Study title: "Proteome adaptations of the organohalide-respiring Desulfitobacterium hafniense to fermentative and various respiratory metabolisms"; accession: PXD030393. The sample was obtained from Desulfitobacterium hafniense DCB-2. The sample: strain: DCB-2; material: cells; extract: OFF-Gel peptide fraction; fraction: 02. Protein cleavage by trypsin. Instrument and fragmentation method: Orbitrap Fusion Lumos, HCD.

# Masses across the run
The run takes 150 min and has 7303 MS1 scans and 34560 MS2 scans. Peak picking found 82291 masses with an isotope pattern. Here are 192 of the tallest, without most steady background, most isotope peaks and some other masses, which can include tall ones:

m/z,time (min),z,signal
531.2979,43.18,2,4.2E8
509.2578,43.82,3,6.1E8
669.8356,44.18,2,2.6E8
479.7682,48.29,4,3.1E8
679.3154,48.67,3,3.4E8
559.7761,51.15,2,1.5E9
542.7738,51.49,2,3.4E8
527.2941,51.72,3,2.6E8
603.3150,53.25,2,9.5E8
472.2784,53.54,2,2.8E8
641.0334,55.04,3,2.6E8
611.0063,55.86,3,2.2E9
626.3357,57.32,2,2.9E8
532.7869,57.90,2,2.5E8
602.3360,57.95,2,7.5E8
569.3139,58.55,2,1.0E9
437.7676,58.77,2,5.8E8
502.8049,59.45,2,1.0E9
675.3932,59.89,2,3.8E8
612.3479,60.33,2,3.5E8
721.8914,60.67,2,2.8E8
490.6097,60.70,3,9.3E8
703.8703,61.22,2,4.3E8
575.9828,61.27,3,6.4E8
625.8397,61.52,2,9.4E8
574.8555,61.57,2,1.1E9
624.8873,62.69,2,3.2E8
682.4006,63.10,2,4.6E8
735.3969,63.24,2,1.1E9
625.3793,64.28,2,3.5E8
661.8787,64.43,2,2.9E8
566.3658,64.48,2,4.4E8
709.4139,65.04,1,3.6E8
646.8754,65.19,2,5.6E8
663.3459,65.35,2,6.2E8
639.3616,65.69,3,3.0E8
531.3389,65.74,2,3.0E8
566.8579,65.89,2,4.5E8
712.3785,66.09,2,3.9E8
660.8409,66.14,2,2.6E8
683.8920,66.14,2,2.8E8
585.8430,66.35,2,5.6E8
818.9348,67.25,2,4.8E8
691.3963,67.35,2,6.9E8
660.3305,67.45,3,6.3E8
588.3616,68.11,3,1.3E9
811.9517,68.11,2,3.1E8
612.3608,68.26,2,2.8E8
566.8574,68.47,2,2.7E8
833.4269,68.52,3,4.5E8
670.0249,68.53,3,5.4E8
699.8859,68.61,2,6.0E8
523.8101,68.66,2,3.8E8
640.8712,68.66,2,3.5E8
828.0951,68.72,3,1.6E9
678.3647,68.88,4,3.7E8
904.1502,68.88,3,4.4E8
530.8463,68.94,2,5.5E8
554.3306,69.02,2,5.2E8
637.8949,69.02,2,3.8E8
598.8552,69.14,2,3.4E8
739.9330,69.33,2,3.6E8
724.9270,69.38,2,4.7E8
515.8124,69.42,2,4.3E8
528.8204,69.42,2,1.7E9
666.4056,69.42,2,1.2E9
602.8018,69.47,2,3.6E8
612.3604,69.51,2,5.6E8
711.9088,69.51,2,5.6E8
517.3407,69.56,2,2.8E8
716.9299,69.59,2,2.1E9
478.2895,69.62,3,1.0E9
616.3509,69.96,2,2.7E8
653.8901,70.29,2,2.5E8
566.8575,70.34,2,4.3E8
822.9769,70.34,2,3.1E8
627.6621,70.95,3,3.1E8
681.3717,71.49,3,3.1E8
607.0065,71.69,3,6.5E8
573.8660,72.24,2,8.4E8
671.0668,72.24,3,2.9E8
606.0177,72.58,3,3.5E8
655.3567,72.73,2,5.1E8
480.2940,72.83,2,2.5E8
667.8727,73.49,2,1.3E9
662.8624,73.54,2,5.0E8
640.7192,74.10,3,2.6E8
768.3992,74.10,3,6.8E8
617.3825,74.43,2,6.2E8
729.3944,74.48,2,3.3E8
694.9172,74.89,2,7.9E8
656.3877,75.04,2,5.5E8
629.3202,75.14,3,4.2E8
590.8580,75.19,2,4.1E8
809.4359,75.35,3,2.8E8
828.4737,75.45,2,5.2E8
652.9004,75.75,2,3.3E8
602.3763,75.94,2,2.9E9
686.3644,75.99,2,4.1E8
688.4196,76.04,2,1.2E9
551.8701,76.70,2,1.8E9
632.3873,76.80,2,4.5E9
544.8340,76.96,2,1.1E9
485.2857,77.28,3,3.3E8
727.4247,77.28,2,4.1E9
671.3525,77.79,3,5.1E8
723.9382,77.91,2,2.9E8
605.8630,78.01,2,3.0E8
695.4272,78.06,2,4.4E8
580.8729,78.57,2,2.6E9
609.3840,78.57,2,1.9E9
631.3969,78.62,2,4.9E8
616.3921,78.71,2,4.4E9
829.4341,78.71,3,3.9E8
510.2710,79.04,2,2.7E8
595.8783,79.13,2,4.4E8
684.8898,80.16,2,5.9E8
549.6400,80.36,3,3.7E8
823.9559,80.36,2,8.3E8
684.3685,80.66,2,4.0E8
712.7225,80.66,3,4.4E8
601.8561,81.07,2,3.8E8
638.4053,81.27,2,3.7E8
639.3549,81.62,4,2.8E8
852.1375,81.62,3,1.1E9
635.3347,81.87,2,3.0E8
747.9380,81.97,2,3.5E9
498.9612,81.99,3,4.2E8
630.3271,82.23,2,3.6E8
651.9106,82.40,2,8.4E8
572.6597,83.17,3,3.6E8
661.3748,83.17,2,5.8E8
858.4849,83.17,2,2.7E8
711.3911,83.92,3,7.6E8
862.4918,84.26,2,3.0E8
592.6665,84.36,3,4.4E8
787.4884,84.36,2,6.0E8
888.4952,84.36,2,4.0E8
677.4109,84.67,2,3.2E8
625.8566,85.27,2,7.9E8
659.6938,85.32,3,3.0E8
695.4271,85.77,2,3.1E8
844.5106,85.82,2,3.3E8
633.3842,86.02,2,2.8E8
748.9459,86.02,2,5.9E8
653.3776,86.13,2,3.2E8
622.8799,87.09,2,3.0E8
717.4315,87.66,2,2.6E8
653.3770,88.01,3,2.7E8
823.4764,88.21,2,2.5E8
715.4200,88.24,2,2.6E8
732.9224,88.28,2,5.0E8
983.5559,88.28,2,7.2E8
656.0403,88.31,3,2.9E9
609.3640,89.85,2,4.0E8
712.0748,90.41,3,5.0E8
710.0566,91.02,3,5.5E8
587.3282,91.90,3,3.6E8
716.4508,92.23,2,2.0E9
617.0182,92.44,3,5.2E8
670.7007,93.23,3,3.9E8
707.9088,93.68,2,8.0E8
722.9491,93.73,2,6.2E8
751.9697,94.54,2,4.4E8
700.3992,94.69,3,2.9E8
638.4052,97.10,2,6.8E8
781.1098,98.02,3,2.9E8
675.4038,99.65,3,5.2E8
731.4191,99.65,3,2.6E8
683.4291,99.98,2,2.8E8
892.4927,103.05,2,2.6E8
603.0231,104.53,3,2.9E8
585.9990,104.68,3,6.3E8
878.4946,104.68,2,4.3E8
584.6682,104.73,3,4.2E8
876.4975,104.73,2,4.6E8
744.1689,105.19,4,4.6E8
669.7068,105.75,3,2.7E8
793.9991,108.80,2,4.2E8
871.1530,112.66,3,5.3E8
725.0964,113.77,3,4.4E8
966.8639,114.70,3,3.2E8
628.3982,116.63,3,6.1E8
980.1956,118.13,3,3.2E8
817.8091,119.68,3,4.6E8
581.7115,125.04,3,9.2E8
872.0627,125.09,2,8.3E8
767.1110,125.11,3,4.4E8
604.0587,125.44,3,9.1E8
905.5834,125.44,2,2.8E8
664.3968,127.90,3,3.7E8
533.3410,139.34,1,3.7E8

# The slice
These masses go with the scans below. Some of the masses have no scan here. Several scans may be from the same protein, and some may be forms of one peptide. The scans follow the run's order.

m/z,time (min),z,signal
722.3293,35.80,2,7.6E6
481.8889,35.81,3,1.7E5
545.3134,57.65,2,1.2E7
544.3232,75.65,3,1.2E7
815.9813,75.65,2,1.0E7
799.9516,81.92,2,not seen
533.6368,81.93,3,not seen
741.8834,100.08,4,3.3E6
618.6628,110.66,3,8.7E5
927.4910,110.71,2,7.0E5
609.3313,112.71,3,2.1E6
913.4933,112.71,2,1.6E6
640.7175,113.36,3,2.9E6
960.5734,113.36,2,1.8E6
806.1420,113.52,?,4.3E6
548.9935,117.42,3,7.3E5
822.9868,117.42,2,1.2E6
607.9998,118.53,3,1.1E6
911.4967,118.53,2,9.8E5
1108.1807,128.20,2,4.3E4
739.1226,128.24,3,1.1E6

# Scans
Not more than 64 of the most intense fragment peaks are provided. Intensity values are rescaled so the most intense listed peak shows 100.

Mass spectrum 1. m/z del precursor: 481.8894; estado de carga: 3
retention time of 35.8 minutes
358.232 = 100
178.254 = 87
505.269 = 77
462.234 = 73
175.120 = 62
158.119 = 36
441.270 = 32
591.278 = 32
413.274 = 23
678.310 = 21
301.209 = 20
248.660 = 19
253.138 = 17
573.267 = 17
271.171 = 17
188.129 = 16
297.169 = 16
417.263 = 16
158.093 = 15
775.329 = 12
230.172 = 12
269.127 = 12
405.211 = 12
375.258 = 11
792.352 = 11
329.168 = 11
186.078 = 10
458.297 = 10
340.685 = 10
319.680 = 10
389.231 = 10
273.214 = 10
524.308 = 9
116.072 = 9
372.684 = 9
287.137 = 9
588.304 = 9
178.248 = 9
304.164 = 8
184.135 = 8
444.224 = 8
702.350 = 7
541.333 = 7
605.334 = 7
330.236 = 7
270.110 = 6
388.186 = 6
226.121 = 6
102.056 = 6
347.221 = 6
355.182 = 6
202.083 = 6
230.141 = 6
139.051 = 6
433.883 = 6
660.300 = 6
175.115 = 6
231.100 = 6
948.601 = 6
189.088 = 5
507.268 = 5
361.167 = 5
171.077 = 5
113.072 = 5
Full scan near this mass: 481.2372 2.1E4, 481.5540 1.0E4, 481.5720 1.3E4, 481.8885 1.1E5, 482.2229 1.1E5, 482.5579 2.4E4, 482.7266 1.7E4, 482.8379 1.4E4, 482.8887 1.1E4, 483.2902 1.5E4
Assignments: 102.056 (imm. E) | 158.093 (y1-NH3) | 175.120 (y1) | 202.083 (int. NS) | 230.172 (cleaved tag) | 231.100 (int. TE) | 273.214 (a1) | 287.137 (y2-NH3) | 301.209 (b1) | 304.164 (y2) | 330.236 (a2) | 358.232 (b2) | 388.186 (y3-NH3) | 405.211 (y3) | 441.270 (b3-CH4SO) | 444.224 (y4-H2O) | 462.234 (y4) | 505.269 (b3) | 573.267 (y5-H2O) | 588.304 (b4-CH4SO) | 591.278 (y5) | 660.300 (y6-H2O) | 678.310 (y6) | 702.350 (b5-CH4SO) | 775.329 (y7-NH3) | 792.352 (y7)
Best match: [+229.1629]-AGM[+15.9949]M[+15.9949]NSEGTER
Assignment confidence: firm, 99%
Protein: Carbon monoxide dehydrogenase (Dhaf_0882, B8FX59)

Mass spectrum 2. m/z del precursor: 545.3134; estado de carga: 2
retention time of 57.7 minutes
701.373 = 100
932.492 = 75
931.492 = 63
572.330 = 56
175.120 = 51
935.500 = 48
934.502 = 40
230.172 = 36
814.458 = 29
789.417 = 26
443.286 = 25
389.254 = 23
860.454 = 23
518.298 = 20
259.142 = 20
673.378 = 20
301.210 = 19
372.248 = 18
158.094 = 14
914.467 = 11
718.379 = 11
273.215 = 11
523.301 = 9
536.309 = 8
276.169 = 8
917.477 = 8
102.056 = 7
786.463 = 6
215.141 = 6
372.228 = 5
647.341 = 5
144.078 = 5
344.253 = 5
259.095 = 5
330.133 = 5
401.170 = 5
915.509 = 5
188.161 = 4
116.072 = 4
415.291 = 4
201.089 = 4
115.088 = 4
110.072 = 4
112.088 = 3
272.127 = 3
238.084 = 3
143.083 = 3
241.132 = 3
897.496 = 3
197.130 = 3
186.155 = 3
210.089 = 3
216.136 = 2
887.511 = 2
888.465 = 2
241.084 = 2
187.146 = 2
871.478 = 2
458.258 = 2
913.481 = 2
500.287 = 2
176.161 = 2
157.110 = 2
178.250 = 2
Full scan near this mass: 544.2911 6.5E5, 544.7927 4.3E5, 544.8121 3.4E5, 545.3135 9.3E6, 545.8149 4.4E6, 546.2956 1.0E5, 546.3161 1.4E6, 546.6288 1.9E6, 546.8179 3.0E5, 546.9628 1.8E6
Assignments: 102.056 (imm. E) | 112.088 (imm. R-NH3) | 115.088 (int. AA-CO) | 143.083 (int. AA) | 157.110 (y1-H2O) | 158.094 (y1-NH3) | 175.120 (y1) | 187.146 (int. LT-CO) | 197.130 (int. LT-H2O) | 201.089 (int. AE) | 215.141 (int. LT) | 230.172 (cleaved tag) | 241.084 (int. EE-H2O) | 259.095 (int. EE) | 259.142 (y2-NH3) | 272.127 (int. AAE) | 273.215 (a1) | 276.169 (y2) | 301.210 (b1) | 330.133 (int. AEE) | 344.253 (a2) | 372.228 (y3-NH3) | 372.248 (b2) | 389.254 (y3) | 401.170 (int. AAEE) | 415.291 (a3) | 443.286 (b3) | 500.287 (y4-H2O) | 518.298 (y4) | 536.309 (precursor-H2O^2+) | 572.330 (b4) | 647.341 (y5) | 673.378 (a5) | 701.373 (b5) | 718.379 (y6) | 786.463 (a6) | 789.417 (y7) | 814.458 (b6) | 887.511 (a7) | 897.496 (b7-H2O) | 915.509 (b7)
Best match: [+229.1629]-AAAEELTR
Assignment confidence: firm, 99%
Protein: NAD-dependent glycerol-3-phosphate dehydrogenase domain protein (Dhaf_0154, B8FZD9)

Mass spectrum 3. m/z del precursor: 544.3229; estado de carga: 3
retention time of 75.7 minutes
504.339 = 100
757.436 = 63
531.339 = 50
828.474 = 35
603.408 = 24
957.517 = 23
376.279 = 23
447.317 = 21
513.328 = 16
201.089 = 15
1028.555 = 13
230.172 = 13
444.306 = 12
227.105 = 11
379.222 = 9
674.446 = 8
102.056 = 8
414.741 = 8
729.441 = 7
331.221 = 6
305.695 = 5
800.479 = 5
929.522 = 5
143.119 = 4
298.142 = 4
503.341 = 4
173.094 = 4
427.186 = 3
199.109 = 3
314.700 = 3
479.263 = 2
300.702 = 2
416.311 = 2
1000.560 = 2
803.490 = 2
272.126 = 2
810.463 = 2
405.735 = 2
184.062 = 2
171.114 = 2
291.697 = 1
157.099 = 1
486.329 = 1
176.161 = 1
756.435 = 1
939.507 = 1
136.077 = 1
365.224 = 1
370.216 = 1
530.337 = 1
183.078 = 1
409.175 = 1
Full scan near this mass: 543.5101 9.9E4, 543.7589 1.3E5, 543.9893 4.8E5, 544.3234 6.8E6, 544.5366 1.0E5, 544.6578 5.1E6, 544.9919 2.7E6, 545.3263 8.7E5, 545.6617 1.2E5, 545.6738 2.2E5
Assignments: 102.056 (imm. E) | 143.119 (int. AV-CO) | 157.099 (int. VG) | 171.114 (int. AV) | 173.094 (int. EA-CO) | 183.078 (int. EA-H2O) | 199.109 (int. PE-CO) | 201.089 (int. EA) | 227.105 (int. PE) | 230.172 (cleaved tag) | 272.126 (int. AEA) | 298.142 (int. PEA) | 331.221 (b1) | 376.279 (y1) | 416.311 (a2) | 427.186 (int. PEAE) | 444.306 (b2) | 447.317 (y2) | 486.329 (y3-H2O) | 503.341 (a3) | 504.339 (y3) | 513.328 (b3-H2O) | 531.339 (b3) | 603.408 (y4) | 674.446 (y5) | 729.441 (a5) | 757.436 (b5) | 800.479 (a6) | 803.490 (y6) | 810.463 (b6-H2O) | 828.474 (b6) | 929.522 (a7) | 939.507 (b7-H2O) | 957.517 (b7) | 1000.560 (a8) | 1028.555 (b8)
Best match: [+229.1629]-TLSPEAEAVGAK[+229.1629]
Assignment confidence: firm, 99%
Protein: Carbon monoxide dehydrogenase (Dhaf_0882, B8FX59)

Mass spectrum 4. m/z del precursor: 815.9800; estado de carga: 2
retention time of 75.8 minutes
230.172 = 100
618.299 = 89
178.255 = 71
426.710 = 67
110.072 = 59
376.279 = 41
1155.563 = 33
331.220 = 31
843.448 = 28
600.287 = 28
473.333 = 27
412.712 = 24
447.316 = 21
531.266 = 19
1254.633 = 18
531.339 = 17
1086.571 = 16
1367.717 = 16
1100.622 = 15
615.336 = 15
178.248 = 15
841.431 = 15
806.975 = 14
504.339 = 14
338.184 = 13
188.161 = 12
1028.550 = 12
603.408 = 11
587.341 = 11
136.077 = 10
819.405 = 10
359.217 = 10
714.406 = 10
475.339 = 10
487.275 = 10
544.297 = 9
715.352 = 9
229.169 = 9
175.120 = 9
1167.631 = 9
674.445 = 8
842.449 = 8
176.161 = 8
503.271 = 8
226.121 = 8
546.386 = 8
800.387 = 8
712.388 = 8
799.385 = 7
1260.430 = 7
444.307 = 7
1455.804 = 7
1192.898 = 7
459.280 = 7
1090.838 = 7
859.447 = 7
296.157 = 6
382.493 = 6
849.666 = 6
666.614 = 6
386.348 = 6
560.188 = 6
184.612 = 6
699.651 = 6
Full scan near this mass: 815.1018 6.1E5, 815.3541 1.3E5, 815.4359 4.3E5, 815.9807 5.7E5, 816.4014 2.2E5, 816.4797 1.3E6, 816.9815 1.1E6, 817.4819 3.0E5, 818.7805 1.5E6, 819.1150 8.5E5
Same neutral mass as scan 3, at another charge and at about the same time. Shared peaks include that scan's b2, b3, b8, y1, y2, y3, y4 and y5.
Assignments: 230.172 (cleaved tag) | 331.220 (b1) | 376.279 (y1) | 444.307 (b2) | 447.316 (y2) | 504.339 (y3) | 531.339 (b3) | 603.408 (y4) | 674.445 (y5) | 806.975 (precursor-H2O^2+) | 1028.550 (b8) | 1100.622 (y9)
Best match: [+229.1629]-TLSPEAEAVGAK[+229.1629]
Assignment confidence: firm, 99%
Protein: Carbon monoxide dehydrogenase (Dhaf_0882, B8FX59)

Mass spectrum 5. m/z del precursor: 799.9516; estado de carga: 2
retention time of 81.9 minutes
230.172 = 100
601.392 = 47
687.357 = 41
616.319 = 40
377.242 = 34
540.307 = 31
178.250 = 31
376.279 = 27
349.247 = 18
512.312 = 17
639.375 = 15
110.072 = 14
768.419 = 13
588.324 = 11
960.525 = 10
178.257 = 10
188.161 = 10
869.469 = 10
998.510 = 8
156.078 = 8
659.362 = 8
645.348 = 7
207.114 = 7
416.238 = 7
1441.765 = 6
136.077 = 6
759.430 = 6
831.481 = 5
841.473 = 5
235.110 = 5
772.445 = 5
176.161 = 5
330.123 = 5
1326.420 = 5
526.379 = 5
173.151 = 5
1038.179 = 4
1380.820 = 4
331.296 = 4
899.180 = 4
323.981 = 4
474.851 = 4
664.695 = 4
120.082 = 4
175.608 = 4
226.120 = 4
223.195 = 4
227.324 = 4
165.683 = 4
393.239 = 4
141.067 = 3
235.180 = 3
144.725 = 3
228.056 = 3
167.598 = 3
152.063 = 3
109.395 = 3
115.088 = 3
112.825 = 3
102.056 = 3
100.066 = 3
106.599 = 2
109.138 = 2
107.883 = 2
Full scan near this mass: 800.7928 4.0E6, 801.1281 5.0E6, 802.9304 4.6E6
Assignments: 102.056 (imm. E) | 120.082 (imm. F) | 136.077 (imm. Y) | 230.172 (cleaved tag) | 349.247 (a1) | 376.279 (y1) | 377.242 (b1) | 512.312 (a2) | 540.307 (b2) | 601.392 (y3) | 639.375 (b3) | 768.419 (b4) | 831.481 (y5) | 841.473 (a5) | 869.469 (b5) | 960.525 (y6) | 998.510 (b6)
Best match: [+229.1629]-FYVETEPQK[+229.1629]
Assignment confidence: firm, 99%
Protein: Carbon monoxide dehydrogenase (Dhaf_0882, B8FX59)

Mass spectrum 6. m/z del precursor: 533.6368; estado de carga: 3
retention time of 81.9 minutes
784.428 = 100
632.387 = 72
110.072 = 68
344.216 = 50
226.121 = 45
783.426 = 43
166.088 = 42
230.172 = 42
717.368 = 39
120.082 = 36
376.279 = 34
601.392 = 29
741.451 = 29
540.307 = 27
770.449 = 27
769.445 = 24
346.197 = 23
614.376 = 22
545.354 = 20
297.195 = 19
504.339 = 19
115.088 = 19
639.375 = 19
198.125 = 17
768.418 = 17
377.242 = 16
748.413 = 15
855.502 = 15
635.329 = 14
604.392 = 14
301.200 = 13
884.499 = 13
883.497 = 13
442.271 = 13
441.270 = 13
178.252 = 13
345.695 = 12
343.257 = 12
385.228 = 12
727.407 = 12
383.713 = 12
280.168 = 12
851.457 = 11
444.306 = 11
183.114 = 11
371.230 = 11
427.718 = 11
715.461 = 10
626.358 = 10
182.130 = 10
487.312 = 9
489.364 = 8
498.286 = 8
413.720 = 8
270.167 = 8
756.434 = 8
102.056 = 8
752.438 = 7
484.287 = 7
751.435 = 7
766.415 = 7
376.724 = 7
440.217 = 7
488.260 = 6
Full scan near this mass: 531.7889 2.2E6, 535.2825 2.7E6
Same neutral mass as scan 5, in a different charge state and at about the same time. Shared peaks include scan 5's b1, b2, b3, b4, y1 and y3.
Assignments: 102.056 (imm. E) | 120.082 (imm. F) | 230.172 (cleaved tag) | 301.200 (y3^2+) | 376.279 (y1) | 377.242 (b1) | 487.312 (y2-NH3) | 504.339 (y2) | 540.307 (b2) | 601.392 (y3) | 639.375 (b3) | 768.418 (b4) | 851.457 (b5-H2O)
Best match: [+229.1629]-FYVETEPQK[+229.1629]
Assignment confidence: firm, 99%
Protein: Carbon monoxide dehydrogenase (Dhaf_0882, B8FX59)

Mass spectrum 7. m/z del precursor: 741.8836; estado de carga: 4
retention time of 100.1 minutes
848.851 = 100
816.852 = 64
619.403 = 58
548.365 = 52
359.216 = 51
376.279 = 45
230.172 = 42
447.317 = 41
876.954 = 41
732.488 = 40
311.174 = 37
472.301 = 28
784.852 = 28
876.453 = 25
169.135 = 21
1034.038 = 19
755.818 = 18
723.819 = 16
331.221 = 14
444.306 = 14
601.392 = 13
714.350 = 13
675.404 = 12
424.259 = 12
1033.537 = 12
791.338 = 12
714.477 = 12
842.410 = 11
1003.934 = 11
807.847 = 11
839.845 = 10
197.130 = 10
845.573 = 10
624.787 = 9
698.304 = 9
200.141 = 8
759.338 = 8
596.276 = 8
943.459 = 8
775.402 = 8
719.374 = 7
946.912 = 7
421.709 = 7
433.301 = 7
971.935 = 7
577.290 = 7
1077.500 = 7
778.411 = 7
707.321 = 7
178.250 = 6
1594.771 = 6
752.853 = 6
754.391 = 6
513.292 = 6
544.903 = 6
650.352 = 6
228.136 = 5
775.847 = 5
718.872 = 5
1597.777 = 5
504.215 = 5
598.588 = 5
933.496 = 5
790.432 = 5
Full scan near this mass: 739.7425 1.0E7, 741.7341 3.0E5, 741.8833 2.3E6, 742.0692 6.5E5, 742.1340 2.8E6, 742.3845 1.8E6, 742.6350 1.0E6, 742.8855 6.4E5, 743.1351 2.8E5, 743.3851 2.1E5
Assignments: 169.135 (int. PV-CO) | 197.130 (int. PV) | 200.141 (int. NL-CO) | 228.136 (int. NL) | 230.172 (cleaved tag) | 311.174 (int. PVN) | 331.221 (a1) | 359.216 (b1) | 376.279 (y1) | 421.709 (b5^2+) | 424.259 (int. PVNL) | 447.317 (y2) | 513.292 (b3-CH4SO) | 548.365 (y3) | 577.290 (b3) | 601.392 (y4-H2O) | 619.403 (y4) | 650.352 (b4-CH4SO) | 698.304 (b10^2+) | 714.350 (b4) | 714.477 (y5-H2O) | 732.488 (y5) | 755.818 (b11^2+) | 778.411 (b5-CH4SO) | 791.338 (b12^2+) | 839.845 (b13-H2O^2+) | 842.410 (b5) | 845.573 (y6) | 848.851 (b13^2+) | 943.459 (b6) | 946.912 (b15^2+) | 1003.934 (b16^2+)
Best match: [+229.1629]-EAM[+15.9949]HQTTM[+31.9898]GMDADPVNLLLATAK[+229.1629]
Assignment confidence: tentative, 50%
Not ruled out: [+229.1629]-EAM[+15.9949]HQTTMGM[+31.9898]DADPVNLLLATAK[+229.1629] (tentative, 40%)
Positional isomers that this scan does not fully resolve.
Protein: Carbon monoxide dehydrogenase (Dhaf_0882, B8FX59)

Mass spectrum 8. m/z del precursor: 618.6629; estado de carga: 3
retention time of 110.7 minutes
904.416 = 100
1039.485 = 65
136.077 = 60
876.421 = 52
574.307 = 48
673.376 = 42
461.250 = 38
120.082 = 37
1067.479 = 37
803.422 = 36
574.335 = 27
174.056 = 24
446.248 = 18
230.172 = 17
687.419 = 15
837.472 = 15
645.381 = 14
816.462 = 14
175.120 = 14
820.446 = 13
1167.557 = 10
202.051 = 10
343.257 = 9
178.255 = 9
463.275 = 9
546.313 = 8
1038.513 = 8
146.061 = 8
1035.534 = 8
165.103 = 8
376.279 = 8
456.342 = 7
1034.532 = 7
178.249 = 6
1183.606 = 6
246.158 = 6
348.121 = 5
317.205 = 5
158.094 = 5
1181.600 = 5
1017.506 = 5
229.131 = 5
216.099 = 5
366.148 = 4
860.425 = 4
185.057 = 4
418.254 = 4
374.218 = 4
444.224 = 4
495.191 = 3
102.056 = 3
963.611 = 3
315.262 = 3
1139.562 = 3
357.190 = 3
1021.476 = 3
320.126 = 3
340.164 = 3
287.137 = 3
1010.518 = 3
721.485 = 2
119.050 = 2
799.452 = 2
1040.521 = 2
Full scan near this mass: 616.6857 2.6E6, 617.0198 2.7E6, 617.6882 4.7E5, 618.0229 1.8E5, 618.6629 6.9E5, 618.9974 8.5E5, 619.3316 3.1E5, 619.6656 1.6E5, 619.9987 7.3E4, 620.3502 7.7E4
Assignments: 102.056 (imm. E) | 120.082 (imm. F) | 158.094 (y1-NH3) | 175.120 (y1) | 216.099 (int. SQ) | 229.131 (y2-NH3) | 230.172 (cleaved tag) | 246.158 (y2) | 287.137 (int. SQA) | 317.205 (b1) | 320.126 (int. W[+31.9898]E-CO) | 348.121 (int. W[+31.9898]E) | 357.190 (y3-NH3) | 366.148 (int. FW[+31.9898]) | 374.218 (y3) | 418.254 (a2) | 444.224 (y4-NH3) | 446.248 (b2) | 461.250 (y4) | 495.191 (int. FW[+31.9898]E) | 546.313 (a3) | 574.307 (b3) | 574.335 (y5) | 645.381 (a4) | 673.376 (b4) | 687.419 (y6) | 803.422 (b5-NH3) | 816.462 (y7) | 820.446 (b5) | 1010.518 (a6) | 1017.506 (y8-NH3) | 1034.532 (y8) | 1035.534 (y8 isotope) | 1038.513 (b6) | 1139.562 (a7) | 1167.557 (b7) | 1181.600 (y9)
Best match: [+229.1629]-SEQVFW[+31.9898]ELISQAR
Assignment confidence: good, 90%
Protein: Negative regulator of genetic competence (Dhaf_4102, B8FTL9)

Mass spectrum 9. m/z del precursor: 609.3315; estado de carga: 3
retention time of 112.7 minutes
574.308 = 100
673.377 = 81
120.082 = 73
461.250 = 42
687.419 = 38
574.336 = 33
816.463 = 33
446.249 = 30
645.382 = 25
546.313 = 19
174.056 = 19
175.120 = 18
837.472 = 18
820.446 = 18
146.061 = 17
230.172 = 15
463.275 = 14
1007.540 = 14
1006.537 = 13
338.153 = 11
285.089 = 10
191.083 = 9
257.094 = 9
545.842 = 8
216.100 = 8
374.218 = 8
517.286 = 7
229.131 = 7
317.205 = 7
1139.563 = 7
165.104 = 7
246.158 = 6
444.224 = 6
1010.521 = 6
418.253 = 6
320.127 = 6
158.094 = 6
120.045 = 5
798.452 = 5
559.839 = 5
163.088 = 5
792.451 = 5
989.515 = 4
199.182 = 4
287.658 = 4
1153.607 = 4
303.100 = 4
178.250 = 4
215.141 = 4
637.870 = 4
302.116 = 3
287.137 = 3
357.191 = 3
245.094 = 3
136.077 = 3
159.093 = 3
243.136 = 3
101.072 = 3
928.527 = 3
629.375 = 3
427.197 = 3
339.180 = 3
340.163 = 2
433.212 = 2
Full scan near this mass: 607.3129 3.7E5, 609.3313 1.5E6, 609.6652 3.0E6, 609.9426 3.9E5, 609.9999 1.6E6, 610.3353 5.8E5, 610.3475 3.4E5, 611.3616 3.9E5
Relative to scan 8, this peptide measures about 27.99 Da lighter. Shared peaks include that scan's b5, y1, y2, y3, y4, y5, y6 and y7. Shifted by that mass: scan 8's b6 to 1010.521, b7 to 1139.563, y8 to 1006.537, y9 to 1153.607.
Assignments: 101.072 (imm. Q) | 120.082 (imm. F) | 158.094 (y1-NH3) | 159.093 (imm. W) | 175.120 (y1) | 215.141 (int. EL-CO) | 216.100 (int. SQ) | 229.131 (y2-NH3) | 230.172 (cleaved tag) | 243.136 (int. EL) | 246.158 (y2) | 287.137 (int. SQA) | 302.116 (int. W[+3.9949]E-H2O) | 317.205 (b1) | 320.127 (int. W[+3.9949]E) | 338.153 (int. FW[+3.9949]) | 357.191 (y3-NH3) | 374.218 (y3) | 418.253 (a2) | 433.212 (int. W[+3.9949]EL) | 444.224 (y4-NH3) | 446.249 (b2) | 461.250 (y4) | 546.313 (a3) | 574.308 (b3) | 574.336 (y5) | 645.382 (a4) | 673.377 (b4) | 687.419 (y6) | 792.451 (a5) | 798.452 (y7-H2O) | 816.463 (y7) | 820.446 (b5) | 989.515 (y8-NH3) | 1006.537 (y8) | 1007.540 (y8 isotope) | 1010.521 (b6) | 1139.563 (b7) | 1153.607 (y9)
Best match: [+229.1629]-SEQVFW[+3.9949]ELISQAR
Assignment confidence: good, 90%
Protein: Negative regulator of genetic competence (Dhaf_4102, B8FTL9)

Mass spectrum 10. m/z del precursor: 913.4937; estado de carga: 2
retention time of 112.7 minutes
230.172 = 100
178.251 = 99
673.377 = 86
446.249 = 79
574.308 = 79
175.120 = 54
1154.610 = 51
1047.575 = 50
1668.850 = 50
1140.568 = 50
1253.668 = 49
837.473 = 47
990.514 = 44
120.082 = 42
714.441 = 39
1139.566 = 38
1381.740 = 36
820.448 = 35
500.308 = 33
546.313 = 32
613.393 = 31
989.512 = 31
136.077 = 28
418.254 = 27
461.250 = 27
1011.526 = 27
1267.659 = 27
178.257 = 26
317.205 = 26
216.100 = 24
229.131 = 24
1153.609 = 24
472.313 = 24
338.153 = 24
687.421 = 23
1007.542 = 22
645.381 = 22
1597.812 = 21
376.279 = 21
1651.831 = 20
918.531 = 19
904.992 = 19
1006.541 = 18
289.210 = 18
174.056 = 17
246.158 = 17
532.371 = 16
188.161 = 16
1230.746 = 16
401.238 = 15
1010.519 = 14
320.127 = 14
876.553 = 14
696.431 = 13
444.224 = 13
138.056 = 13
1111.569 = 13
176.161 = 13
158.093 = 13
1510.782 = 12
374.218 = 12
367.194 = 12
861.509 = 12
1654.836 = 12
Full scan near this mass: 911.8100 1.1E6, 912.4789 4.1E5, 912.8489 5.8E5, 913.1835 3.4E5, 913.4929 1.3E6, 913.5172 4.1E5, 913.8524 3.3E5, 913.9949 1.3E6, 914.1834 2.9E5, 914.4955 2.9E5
The same neutral mass as scan 9, at another charge and at about the same time. Recurring here: that scan's b7, y1, y2, y3, y4, y6, y8 and y9.
Assignments: 120.082 (imm. F) | 158.093 (y1-NH3) | 175.120 (y1) | 229.131 (y2-NH3) | 230.172 (cleaved tag) | 246.158 (y2) | 289.210 (a1) | 317.205 (b1) | 374.218 (y3) | 418.254 (a2) | 444.224 (y4-NH3) | 446.249 (b2) | 461.250 (y4) | 546.313 (a3) | 574.308 (b3) | 645.381 (a4) | 673.377 (b4) | 687.421 (y6) | 820.448 (b5) | 989.512 (y8-NH3) | 1006.541 (y8) | 1007.542 (y8 isotope) | 1010.519 (b6) | 1111.569 (a7) | 1139.566 (b7) | 1140.568 (b7 isotope) | 1153.609 (y9)
Best match: [+229.1629]-SEQVFW[+3.9949]ELISQAR
Assignment confidence: good, 90%
Protein: Negative regulator of genetic competence (Dhaf_4102, B8FTL9)

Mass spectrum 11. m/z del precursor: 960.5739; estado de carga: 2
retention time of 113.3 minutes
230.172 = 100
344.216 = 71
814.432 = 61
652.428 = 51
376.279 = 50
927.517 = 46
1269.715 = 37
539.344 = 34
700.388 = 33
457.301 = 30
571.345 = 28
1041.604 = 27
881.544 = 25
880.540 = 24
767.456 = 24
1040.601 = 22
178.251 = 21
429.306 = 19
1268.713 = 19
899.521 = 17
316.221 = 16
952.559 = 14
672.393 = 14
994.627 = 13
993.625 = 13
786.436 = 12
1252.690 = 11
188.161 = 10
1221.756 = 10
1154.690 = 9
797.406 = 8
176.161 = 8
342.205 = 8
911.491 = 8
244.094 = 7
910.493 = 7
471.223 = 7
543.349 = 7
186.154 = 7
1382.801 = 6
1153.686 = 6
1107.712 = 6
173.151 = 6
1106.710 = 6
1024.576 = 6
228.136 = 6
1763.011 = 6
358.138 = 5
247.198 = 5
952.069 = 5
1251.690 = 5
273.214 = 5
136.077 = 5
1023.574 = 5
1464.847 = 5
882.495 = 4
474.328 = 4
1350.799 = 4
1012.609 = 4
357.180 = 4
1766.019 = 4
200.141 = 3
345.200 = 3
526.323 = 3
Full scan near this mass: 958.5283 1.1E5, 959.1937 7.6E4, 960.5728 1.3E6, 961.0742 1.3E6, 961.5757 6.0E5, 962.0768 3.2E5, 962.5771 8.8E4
Assignments: 136.077 (imm. Y) | 200.141 (int. LN-CO) | 228.136 (int. LN) | 230.172 (cleaved tag) | 244.094 (int. NE) | 316.221 (a1) | 342.205 (int. ILD) | 344.216 (b1) | 357.180 (int. LNE) | 358.138 (int. NEN) | 376.279 (y1) | 429.306 (a2) | 457.301 (b2) | 471.223 (int. LNEN) | 539.344 (y2) | 543.349 (a3) | 571.345 (b3) | 652.428 (y3) | 672.393 (a4) | 700.388 (b4) | 767.456 (y4) | 786.436 (a5) | 797.406 (b5-NH3) | 814.432 (b5) | 880.540 (y5) | 881.544 (y5 isotope) | 899.521 (a6) | 910.493 (b6-NH3) | 911.491 (b6-NH3 isotope) | 927.517 (b6) | 993.625 (y6) | 994.627 (y6 isotope) | 1012.609 (a7) | 1023.574 (b7-NH3) | 1024.576 (b7-NH3 isotope) | 1040.601 (b7) | 1041.604 (b7 isotope) | 1106.710 (y7) | 1107.712 (y7 isotope) | 1153.686 (b8) | 1154.690 (b8 isotope) | 1251.690 (b9-NH3) | 1268.713 (b9)
Best match: [+229.1629]-NLNENLILDLYK[+229.1629]
Assignment confidence: firm, 99%
Protein: TyrR-like helix-turn-helix domain-containing protein (Dhaf_2714, B8FWC8)

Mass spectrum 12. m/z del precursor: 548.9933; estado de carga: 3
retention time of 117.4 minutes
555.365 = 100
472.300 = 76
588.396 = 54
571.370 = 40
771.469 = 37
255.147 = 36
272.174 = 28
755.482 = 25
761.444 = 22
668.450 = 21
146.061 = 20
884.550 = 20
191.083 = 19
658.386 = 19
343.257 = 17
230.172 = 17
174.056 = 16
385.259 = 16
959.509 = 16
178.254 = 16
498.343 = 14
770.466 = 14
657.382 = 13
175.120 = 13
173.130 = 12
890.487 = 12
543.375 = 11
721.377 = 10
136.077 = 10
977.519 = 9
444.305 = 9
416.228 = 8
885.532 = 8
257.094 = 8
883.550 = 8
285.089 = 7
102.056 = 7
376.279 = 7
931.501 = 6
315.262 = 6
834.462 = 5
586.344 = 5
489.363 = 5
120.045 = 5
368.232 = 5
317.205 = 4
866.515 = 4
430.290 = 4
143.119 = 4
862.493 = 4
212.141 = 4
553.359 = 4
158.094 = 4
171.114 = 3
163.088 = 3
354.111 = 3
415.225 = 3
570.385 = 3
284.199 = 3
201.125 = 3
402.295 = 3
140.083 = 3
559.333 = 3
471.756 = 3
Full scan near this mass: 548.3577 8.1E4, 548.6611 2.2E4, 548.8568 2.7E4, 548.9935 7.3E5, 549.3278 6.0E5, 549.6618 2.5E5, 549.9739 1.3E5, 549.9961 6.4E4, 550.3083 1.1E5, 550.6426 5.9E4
Assignments: 102.056 (imm. E) | 143.119 (int. LG-CO) | 158.094 (y1-NH3) | 171.114 (int. LG) | 173.130 (int. SL-CO) | 175.120 (y1) | 201.125 (int. SL) | 230.172 (cleaved tag) | 255.147 (y2-NH3) | 272.174 (y2) | 284.199 (int. LGI) | 315.262 (a1) | 343.257 (b1) | 368.232 (y3-NH3) | 385.259 (y3) | 444.305 (a2) | 472.300 (b2) | 498.343 (y4) | 543.375 (a3) | 553.359 (b3-H2O) | 555.365 (y5) | 571.370 (b3) | 668.450 (y6) | 755.482 (y7) | 761.444 (b4) | 862.493 (a5) | 866.515 (y8-H2O) | 890.487 (b5) | 959.509 (b6-H2O) | 977.519 (b6)
Best match: [+229.1629]-LEVW[+3.9949]ESLGIIPR
Assignment confidence: good, 90%
Protein: Carbon monoxide dehydrogenase (Dhaf_0882, B8FX59)

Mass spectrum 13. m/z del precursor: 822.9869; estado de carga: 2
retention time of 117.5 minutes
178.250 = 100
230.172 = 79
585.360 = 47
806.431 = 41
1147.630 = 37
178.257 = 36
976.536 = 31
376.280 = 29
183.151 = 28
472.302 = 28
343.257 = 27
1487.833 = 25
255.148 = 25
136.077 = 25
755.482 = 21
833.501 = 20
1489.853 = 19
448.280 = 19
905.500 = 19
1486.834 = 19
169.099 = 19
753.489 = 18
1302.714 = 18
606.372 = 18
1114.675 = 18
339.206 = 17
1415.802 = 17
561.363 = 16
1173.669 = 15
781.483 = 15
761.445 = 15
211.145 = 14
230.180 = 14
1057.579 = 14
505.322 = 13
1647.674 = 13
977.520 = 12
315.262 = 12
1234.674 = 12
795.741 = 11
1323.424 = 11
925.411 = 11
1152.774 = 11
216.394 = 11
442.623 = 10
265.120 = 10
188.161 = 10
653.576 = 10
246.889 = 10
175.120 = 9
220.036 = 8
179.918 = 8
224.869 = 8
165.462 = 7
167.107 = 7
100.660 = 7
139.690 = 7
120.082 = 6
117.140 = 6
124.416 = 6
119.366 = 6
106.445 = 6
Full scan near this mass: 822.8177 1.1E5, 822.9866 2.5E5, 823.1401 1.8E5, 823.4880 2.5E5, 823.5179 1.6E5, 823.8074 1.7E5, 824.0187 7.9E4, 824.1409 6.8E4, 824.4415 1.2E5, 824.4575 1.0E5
Same neutral mass as scan 12, at another charge and at about the same time. The peaks in common include that scan's b1, b2, b4, b6, y1 and y7.
Assignments: 175.120 (y1) | 230.172 (cleaved tag) | 255.148 (y2-NH3) | 315.262 (a1) | 343.257 (b1) | 472.302 (b2) | 755.482 (y7) | 761.445 (b4) | 977.520 (b6) | 1057.579 (y9-NH3) | 1147.630 (b8) | 1173.669 (y10) | 1302.714 (y11)
Best match: [+229.1629]-LEVW[+3.9949]ESLGIIPR
Assignment confidence: good, 90%
Protein: Carbon monoxide dehydrogenase (Dhaf_0882, B8FX59)

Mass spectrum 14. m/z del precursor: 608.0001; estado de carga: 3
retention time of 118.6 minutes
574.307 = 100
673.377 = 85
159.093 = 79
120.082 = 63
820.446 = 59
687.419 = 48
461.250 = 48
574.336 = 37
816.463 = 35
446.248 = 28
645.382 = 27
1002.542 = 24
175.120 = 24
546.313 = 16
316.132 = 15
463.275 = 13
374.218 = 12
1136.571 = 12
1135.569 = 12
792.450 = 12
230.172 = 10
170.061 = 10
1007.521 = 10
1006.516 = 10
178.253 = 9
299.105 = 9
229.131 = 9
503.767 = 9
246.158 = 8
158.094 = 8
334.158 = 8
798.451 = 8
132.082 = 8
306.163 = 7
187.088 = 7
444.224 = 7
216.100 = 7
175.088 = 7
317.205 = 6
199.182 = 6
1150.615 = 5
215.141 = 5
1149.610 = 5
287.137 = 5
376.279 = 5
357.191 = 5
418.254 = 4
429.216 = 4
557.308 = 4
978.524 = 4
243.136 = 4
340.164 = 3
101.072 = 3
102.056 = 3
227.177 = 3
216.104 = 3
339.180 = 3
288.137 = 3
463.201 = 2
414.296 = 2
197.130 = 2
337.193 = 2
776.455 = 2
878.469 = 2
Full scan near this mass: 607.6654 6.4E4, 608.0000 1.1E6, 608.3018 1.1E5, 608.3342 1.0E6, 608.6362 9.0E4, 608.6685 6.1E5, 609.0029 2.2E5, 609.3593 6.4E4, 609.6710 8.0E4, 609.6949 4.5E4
Against scan 9, the neutral mass is about 3.99 Da lighter. Shared peaks include scan 9's b5, y1, y2, y3, y4, y5, y6 and y7. Moved by the same mass: that scan's b7 to 1135.569, y8 to 1002.542, y9 to 1149.610.
Assignments: 101.072 (imm. Q) | 102.056 (imm. E) | 120.082 (imm. F) | 158.094 (y1-NH3) | 159.093 (imm. W) | 175.120 (y1) | 199.182 (int. LI-CO) | 215.141 (int. EL-CO) | 216.100 (int. SQ) | 227.177 (int. LI) | 229.131 (y2-NH3) | 230.172 (cleaved tag) | 243.136 (int. EL) | 246.158 (y2) | 287.137 (int. SQA) | 288.137 (int. WE-CO) | 306.163 (int. FW-CO) | 316.132 (int. WE) | 317.205 (b1) | 334.158 (int. FW) | 357.191 (y3-NH3) | 374.218 (y3) | 418.254 (a2) | 429.216 (int. WEL) | 444.224 (y4-NH3) | 446.248 (b2) | 461.250 (y4) | 463.201 (int. FWE) | 546.313 (a3) | 557.308 (y5-NH3) | 574.307 (b3) | 574.336 (y5) | 645.382 (a4) | 673.377 (b4) | 687.419 (y6) | 792.450 (a5) | 798.451 (y7-H2O) | 816.463 (y7) | 820.446 (b5) | 1002.542 (y8) | 1135.569 (b7) | 1136.571 (b7 isotope) | 1149.610 (y9) | 1150.615 (y9 isotope)
Best match: [+229.1629]-SEQVFWELISQAR
Assignment confidence: firm, 99%
Protein: Negative regulator of genetic competence (Dhaf_4102, B8FTL9)

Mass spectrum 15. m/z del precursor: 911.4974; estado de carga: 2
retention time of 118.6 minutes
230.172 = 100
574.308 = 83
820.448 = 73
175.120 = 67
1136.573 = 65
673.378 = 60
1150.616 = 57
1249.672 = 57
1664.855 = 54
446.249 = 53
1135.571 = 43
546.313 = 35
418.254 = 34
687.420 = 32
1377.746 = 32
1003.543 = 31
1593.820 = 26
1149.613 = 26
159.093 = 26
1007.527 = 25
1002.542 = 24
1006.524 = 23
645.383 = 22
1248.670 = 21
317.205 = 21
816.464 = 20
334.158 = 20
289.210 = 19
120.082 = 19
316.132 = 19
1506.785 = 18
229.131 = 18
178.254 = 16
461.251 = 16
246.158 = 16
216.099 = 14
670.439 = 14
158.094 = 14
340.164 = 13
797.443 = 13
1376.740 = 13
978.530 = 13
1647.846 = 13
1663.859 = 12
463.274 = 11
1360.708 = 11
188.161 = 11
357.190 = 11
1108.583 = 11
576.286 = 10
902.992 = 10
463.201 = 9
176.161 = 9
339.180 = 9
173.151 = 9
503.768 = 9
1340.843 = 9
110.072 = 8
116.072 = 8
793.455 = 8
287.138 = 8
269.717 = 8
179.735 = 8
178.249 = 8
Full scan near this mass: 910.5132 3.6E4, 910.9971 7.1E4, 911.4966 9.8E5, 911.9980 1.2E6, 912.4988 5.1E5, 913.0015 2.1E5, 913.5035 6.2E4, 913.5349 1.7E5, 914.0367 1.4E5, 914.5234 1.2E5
Same neutral mass as scan 14, in a different charge state and at about the same time. The peaks in common include that scan's b7, y1, y2, y4, y6, y7, y8 and y9.
Assignments: 120.082 (imm. F) | 158.094 (y1-NH3) | 159.093 (imm. W) | 175.120 (y1) | 216.099 (int. SQ) | 229.131 (y2-NH3) | 230.172 (cleaved tag) | 246.158 (y2) | 287.138 (int. SQA) | 289.210 (a1) | 316.132 (int. WE) | 317.205 (b1) | 334.158 (int. FW) | 357.190 (y3-NH3) | 418.254 (a2) | 446.249 (b2) | 461.251 (y4) | 463.201 (int. FWE) | 546.313 (a3) | 574.308 (b3) | 576.286 (int. FWEL) | 645.383 (a4) | 673.378 (b4) | 687.420 (y6) | 816.464 (y7) | 820.448 (b5) | 978.530 (a6) | 1002.542 (y8) | 1006.524 (b6) | 1007.527 (b6 isotope) | 1135.571 (b7) | 1149.613 (y9) | 1376.740 (y11)
Best match: [+229.1629]-SEQVFWELISQAR
Assignment confidence: firm, 99%
Protein: Negative regulator of genetic competence (Dhaf_4102, B8FTL9)

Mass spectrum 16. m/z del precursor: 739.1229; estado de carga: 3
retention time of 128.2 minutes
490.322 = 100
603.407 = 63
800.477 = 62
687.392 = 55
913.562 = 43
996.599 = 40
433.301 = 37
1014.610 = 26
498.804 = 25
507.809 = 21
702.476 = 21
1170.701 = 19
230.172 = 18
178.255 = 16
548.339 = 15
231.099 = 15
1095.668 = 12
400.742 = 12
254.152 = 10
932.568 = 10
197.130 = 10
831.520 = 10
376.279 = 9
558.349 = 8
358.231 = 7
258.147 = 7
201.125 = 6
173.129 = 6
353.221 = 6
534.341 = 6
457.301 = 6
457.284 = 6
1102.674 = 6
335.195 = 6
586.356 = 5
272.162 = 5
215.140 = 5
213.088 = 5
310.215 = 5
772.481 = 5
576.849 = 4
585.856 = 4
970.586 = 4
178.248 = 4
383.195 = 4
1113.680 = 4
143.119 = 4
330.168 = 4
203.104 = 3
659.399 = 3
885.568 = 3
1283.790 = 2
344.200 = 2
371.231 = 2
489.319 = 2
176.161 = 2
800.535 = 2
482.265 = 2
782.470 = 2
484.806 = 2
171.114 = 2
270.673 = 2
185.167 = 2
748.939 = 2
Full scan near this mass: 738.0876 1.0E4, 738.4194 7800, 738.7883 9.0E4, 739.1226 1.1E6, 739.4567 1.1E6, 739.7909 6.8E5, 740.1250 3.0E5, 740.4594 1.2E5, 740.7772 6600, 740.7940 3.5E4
Assignments: 143.119 (int. GL-CO) | 171.114 (int. GL) | 173.129 (int. VT-CO) | 197.130 (int. LT-H2O) | 201.125 (int. VT) | 203.104 (int. TE-CO) | 213.088 (int. TE-H2O) | 215.140 (int. LT) | 230.172 (cleaved tag) | 231.099 (int. TE) | 254.152 (int. GLT-H2O) | 258.147 (int. TVG) | 272.162 (int. GLT) | 330.168 (int. VTE) | 358.231 (b1) | 371.231 (int. LTVG) | 376.279 (y1) | 433.301 (y2) | 457.301 (b2) | 490.322 (y3) | 558.349 (b3) | 603.407 (y4) | 659.399 (a4) | 687.392 (b4) | 702.476 (y5) | 772.481 (a5) | 782.470 (b5-H2O) | 800.477 (b5) | 831.520 (y6) | 885.568 (a6) | 913.562 (b6) | 932.568 (y7) | 996.599 (b7-H2O) | 1014.610 (b7) | 1095.668 (b8-H2O) | 1102.674 (y9) | 1113.680 (b8) | 1170.701 (b9) | 1283.790 (b10)
Best match: [+229.1629]-QVTELLTVGLTEVIGGK[+229.1629]
Assignment confidence: firm, 99%
Protein: Carbon monoxide dehydrogenase (Dhaf_0882, B8FX59)

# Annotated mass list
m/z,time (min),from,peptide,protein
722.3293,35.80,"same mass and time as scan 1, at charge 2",[+229.1629]-AGM[+15.9949]M[+15.9949]NSEGTER,Carbon monoxide dehydrogenase (B8FX59)
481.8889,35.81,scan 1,[+229.1629]-AGM[+15.9949]M[+15.9949]NSEGTER,Carbon monoxide dehydrogenase (B8FX59)
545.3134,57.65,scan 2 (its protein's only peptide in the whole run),[+229.1629]-AAAEELTR,NAD-dependent glycerol-3-phosphate dehydrogenase domain protein (B8FZD9) (rests on one peptide)
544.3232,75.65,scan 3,[+229.1629]-TLSPEAEAVGAK[+229.1629],Carbon monoxide dehydrogenase (B8FX59)
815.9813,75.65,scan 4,[+229.1629]-TLSPEAEAVGAK[+229.1629],Carbon monoxide dehydrogenase (B8FX59)
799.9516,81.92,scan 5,[+229.1629]-FYVETEPQK[+229.1629],Carbon monoxide dehydrogenase (B8FX59)
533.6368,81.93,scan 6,[+229.1629]-FYVETEPQK[+229.1629],Carbon monoxide dehydrogenase (B8FX59)
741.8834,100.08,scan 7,[+229.1629]-EAM[+15.9949]HQTTM[+31.9898]GMDADPVNLLLATAK[+229.1629] (site uncertain),Carbon monoxide dehydrogenase (B8FX59)
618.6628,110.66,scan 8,[+229.1629]-SEQVFW[+31.9898]ELISQAR,Negative regulator of genetic competence (B8FTL9)
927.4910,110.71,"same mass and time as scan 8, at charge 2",[+229.1629]-SEQVFW[+31.9898]ELISQAR,Negative regulator of genetic competence (B8FTL9)
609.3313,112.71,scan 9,[+229.1629]-SEQVFW[+3.9949]ELISQAR,Negative regulator of genetic competence (B8FTL9)
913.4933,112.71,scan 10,[+229.1629]-SEQVFW[+3.9949]ELISQAR,Negative regulator of genetic competence (B8FTL9)
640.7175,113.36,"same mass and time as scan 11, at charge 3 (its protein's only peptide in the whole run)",[+229.1629]-NLNENLILDLYK[+229.1629],TyrR-like helix-turn-helix domain-containing protein (B8FWC8) (rests on one peptide)
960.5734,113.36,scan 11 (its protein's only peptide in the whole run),[+229.1629]-NLNENLILDLYK[+229.1629],TyrR-like helix-turn-helix domain-containing protein (B8FWC8) (rests on one peptide)
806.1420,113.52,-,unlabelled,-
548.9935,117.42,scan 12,[+229.1629]-LEVW[+3.9949]ESLGIIPR,Carbon monoxide dehydrogenase (B8FX59)
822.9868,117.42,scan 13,[+229.1629]-LEVW[+3.9949]ESLGIIPR,Carbon monoxide dehydrogenase (B8FX59)
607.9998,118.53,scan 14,[+229.1629]-SEQVFWELISQAR,Negative regulator of genetic competence (B8FTL9)
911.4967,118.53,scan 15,[+229.1629]-SEQVFWELISQAR,Negative regulator of genetic competence (B8FTL9)
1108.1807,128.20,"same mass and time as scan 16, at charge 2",[+229.1629]-QVTELLTVGLTEVIGGK[+229.1629],Carbon monoxide dehydrogenase (B8FX59)
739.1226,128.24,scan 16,[+229.1629]-QVTELLTVGLTEVIGGK[+229.1629],Carbon monoxide dehydrogenase (B8FX59)

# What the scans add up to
- Scans 1, 3, 4, 5, 6, 7, 12, 13 and 16: 6 peptides of Carbon monoxide dehydrogenase (Dhaf_0882, B8FX59). These scans cover residues 171-182, 190-212, 274-285, 483-493 and 590-615 of its 635 residues.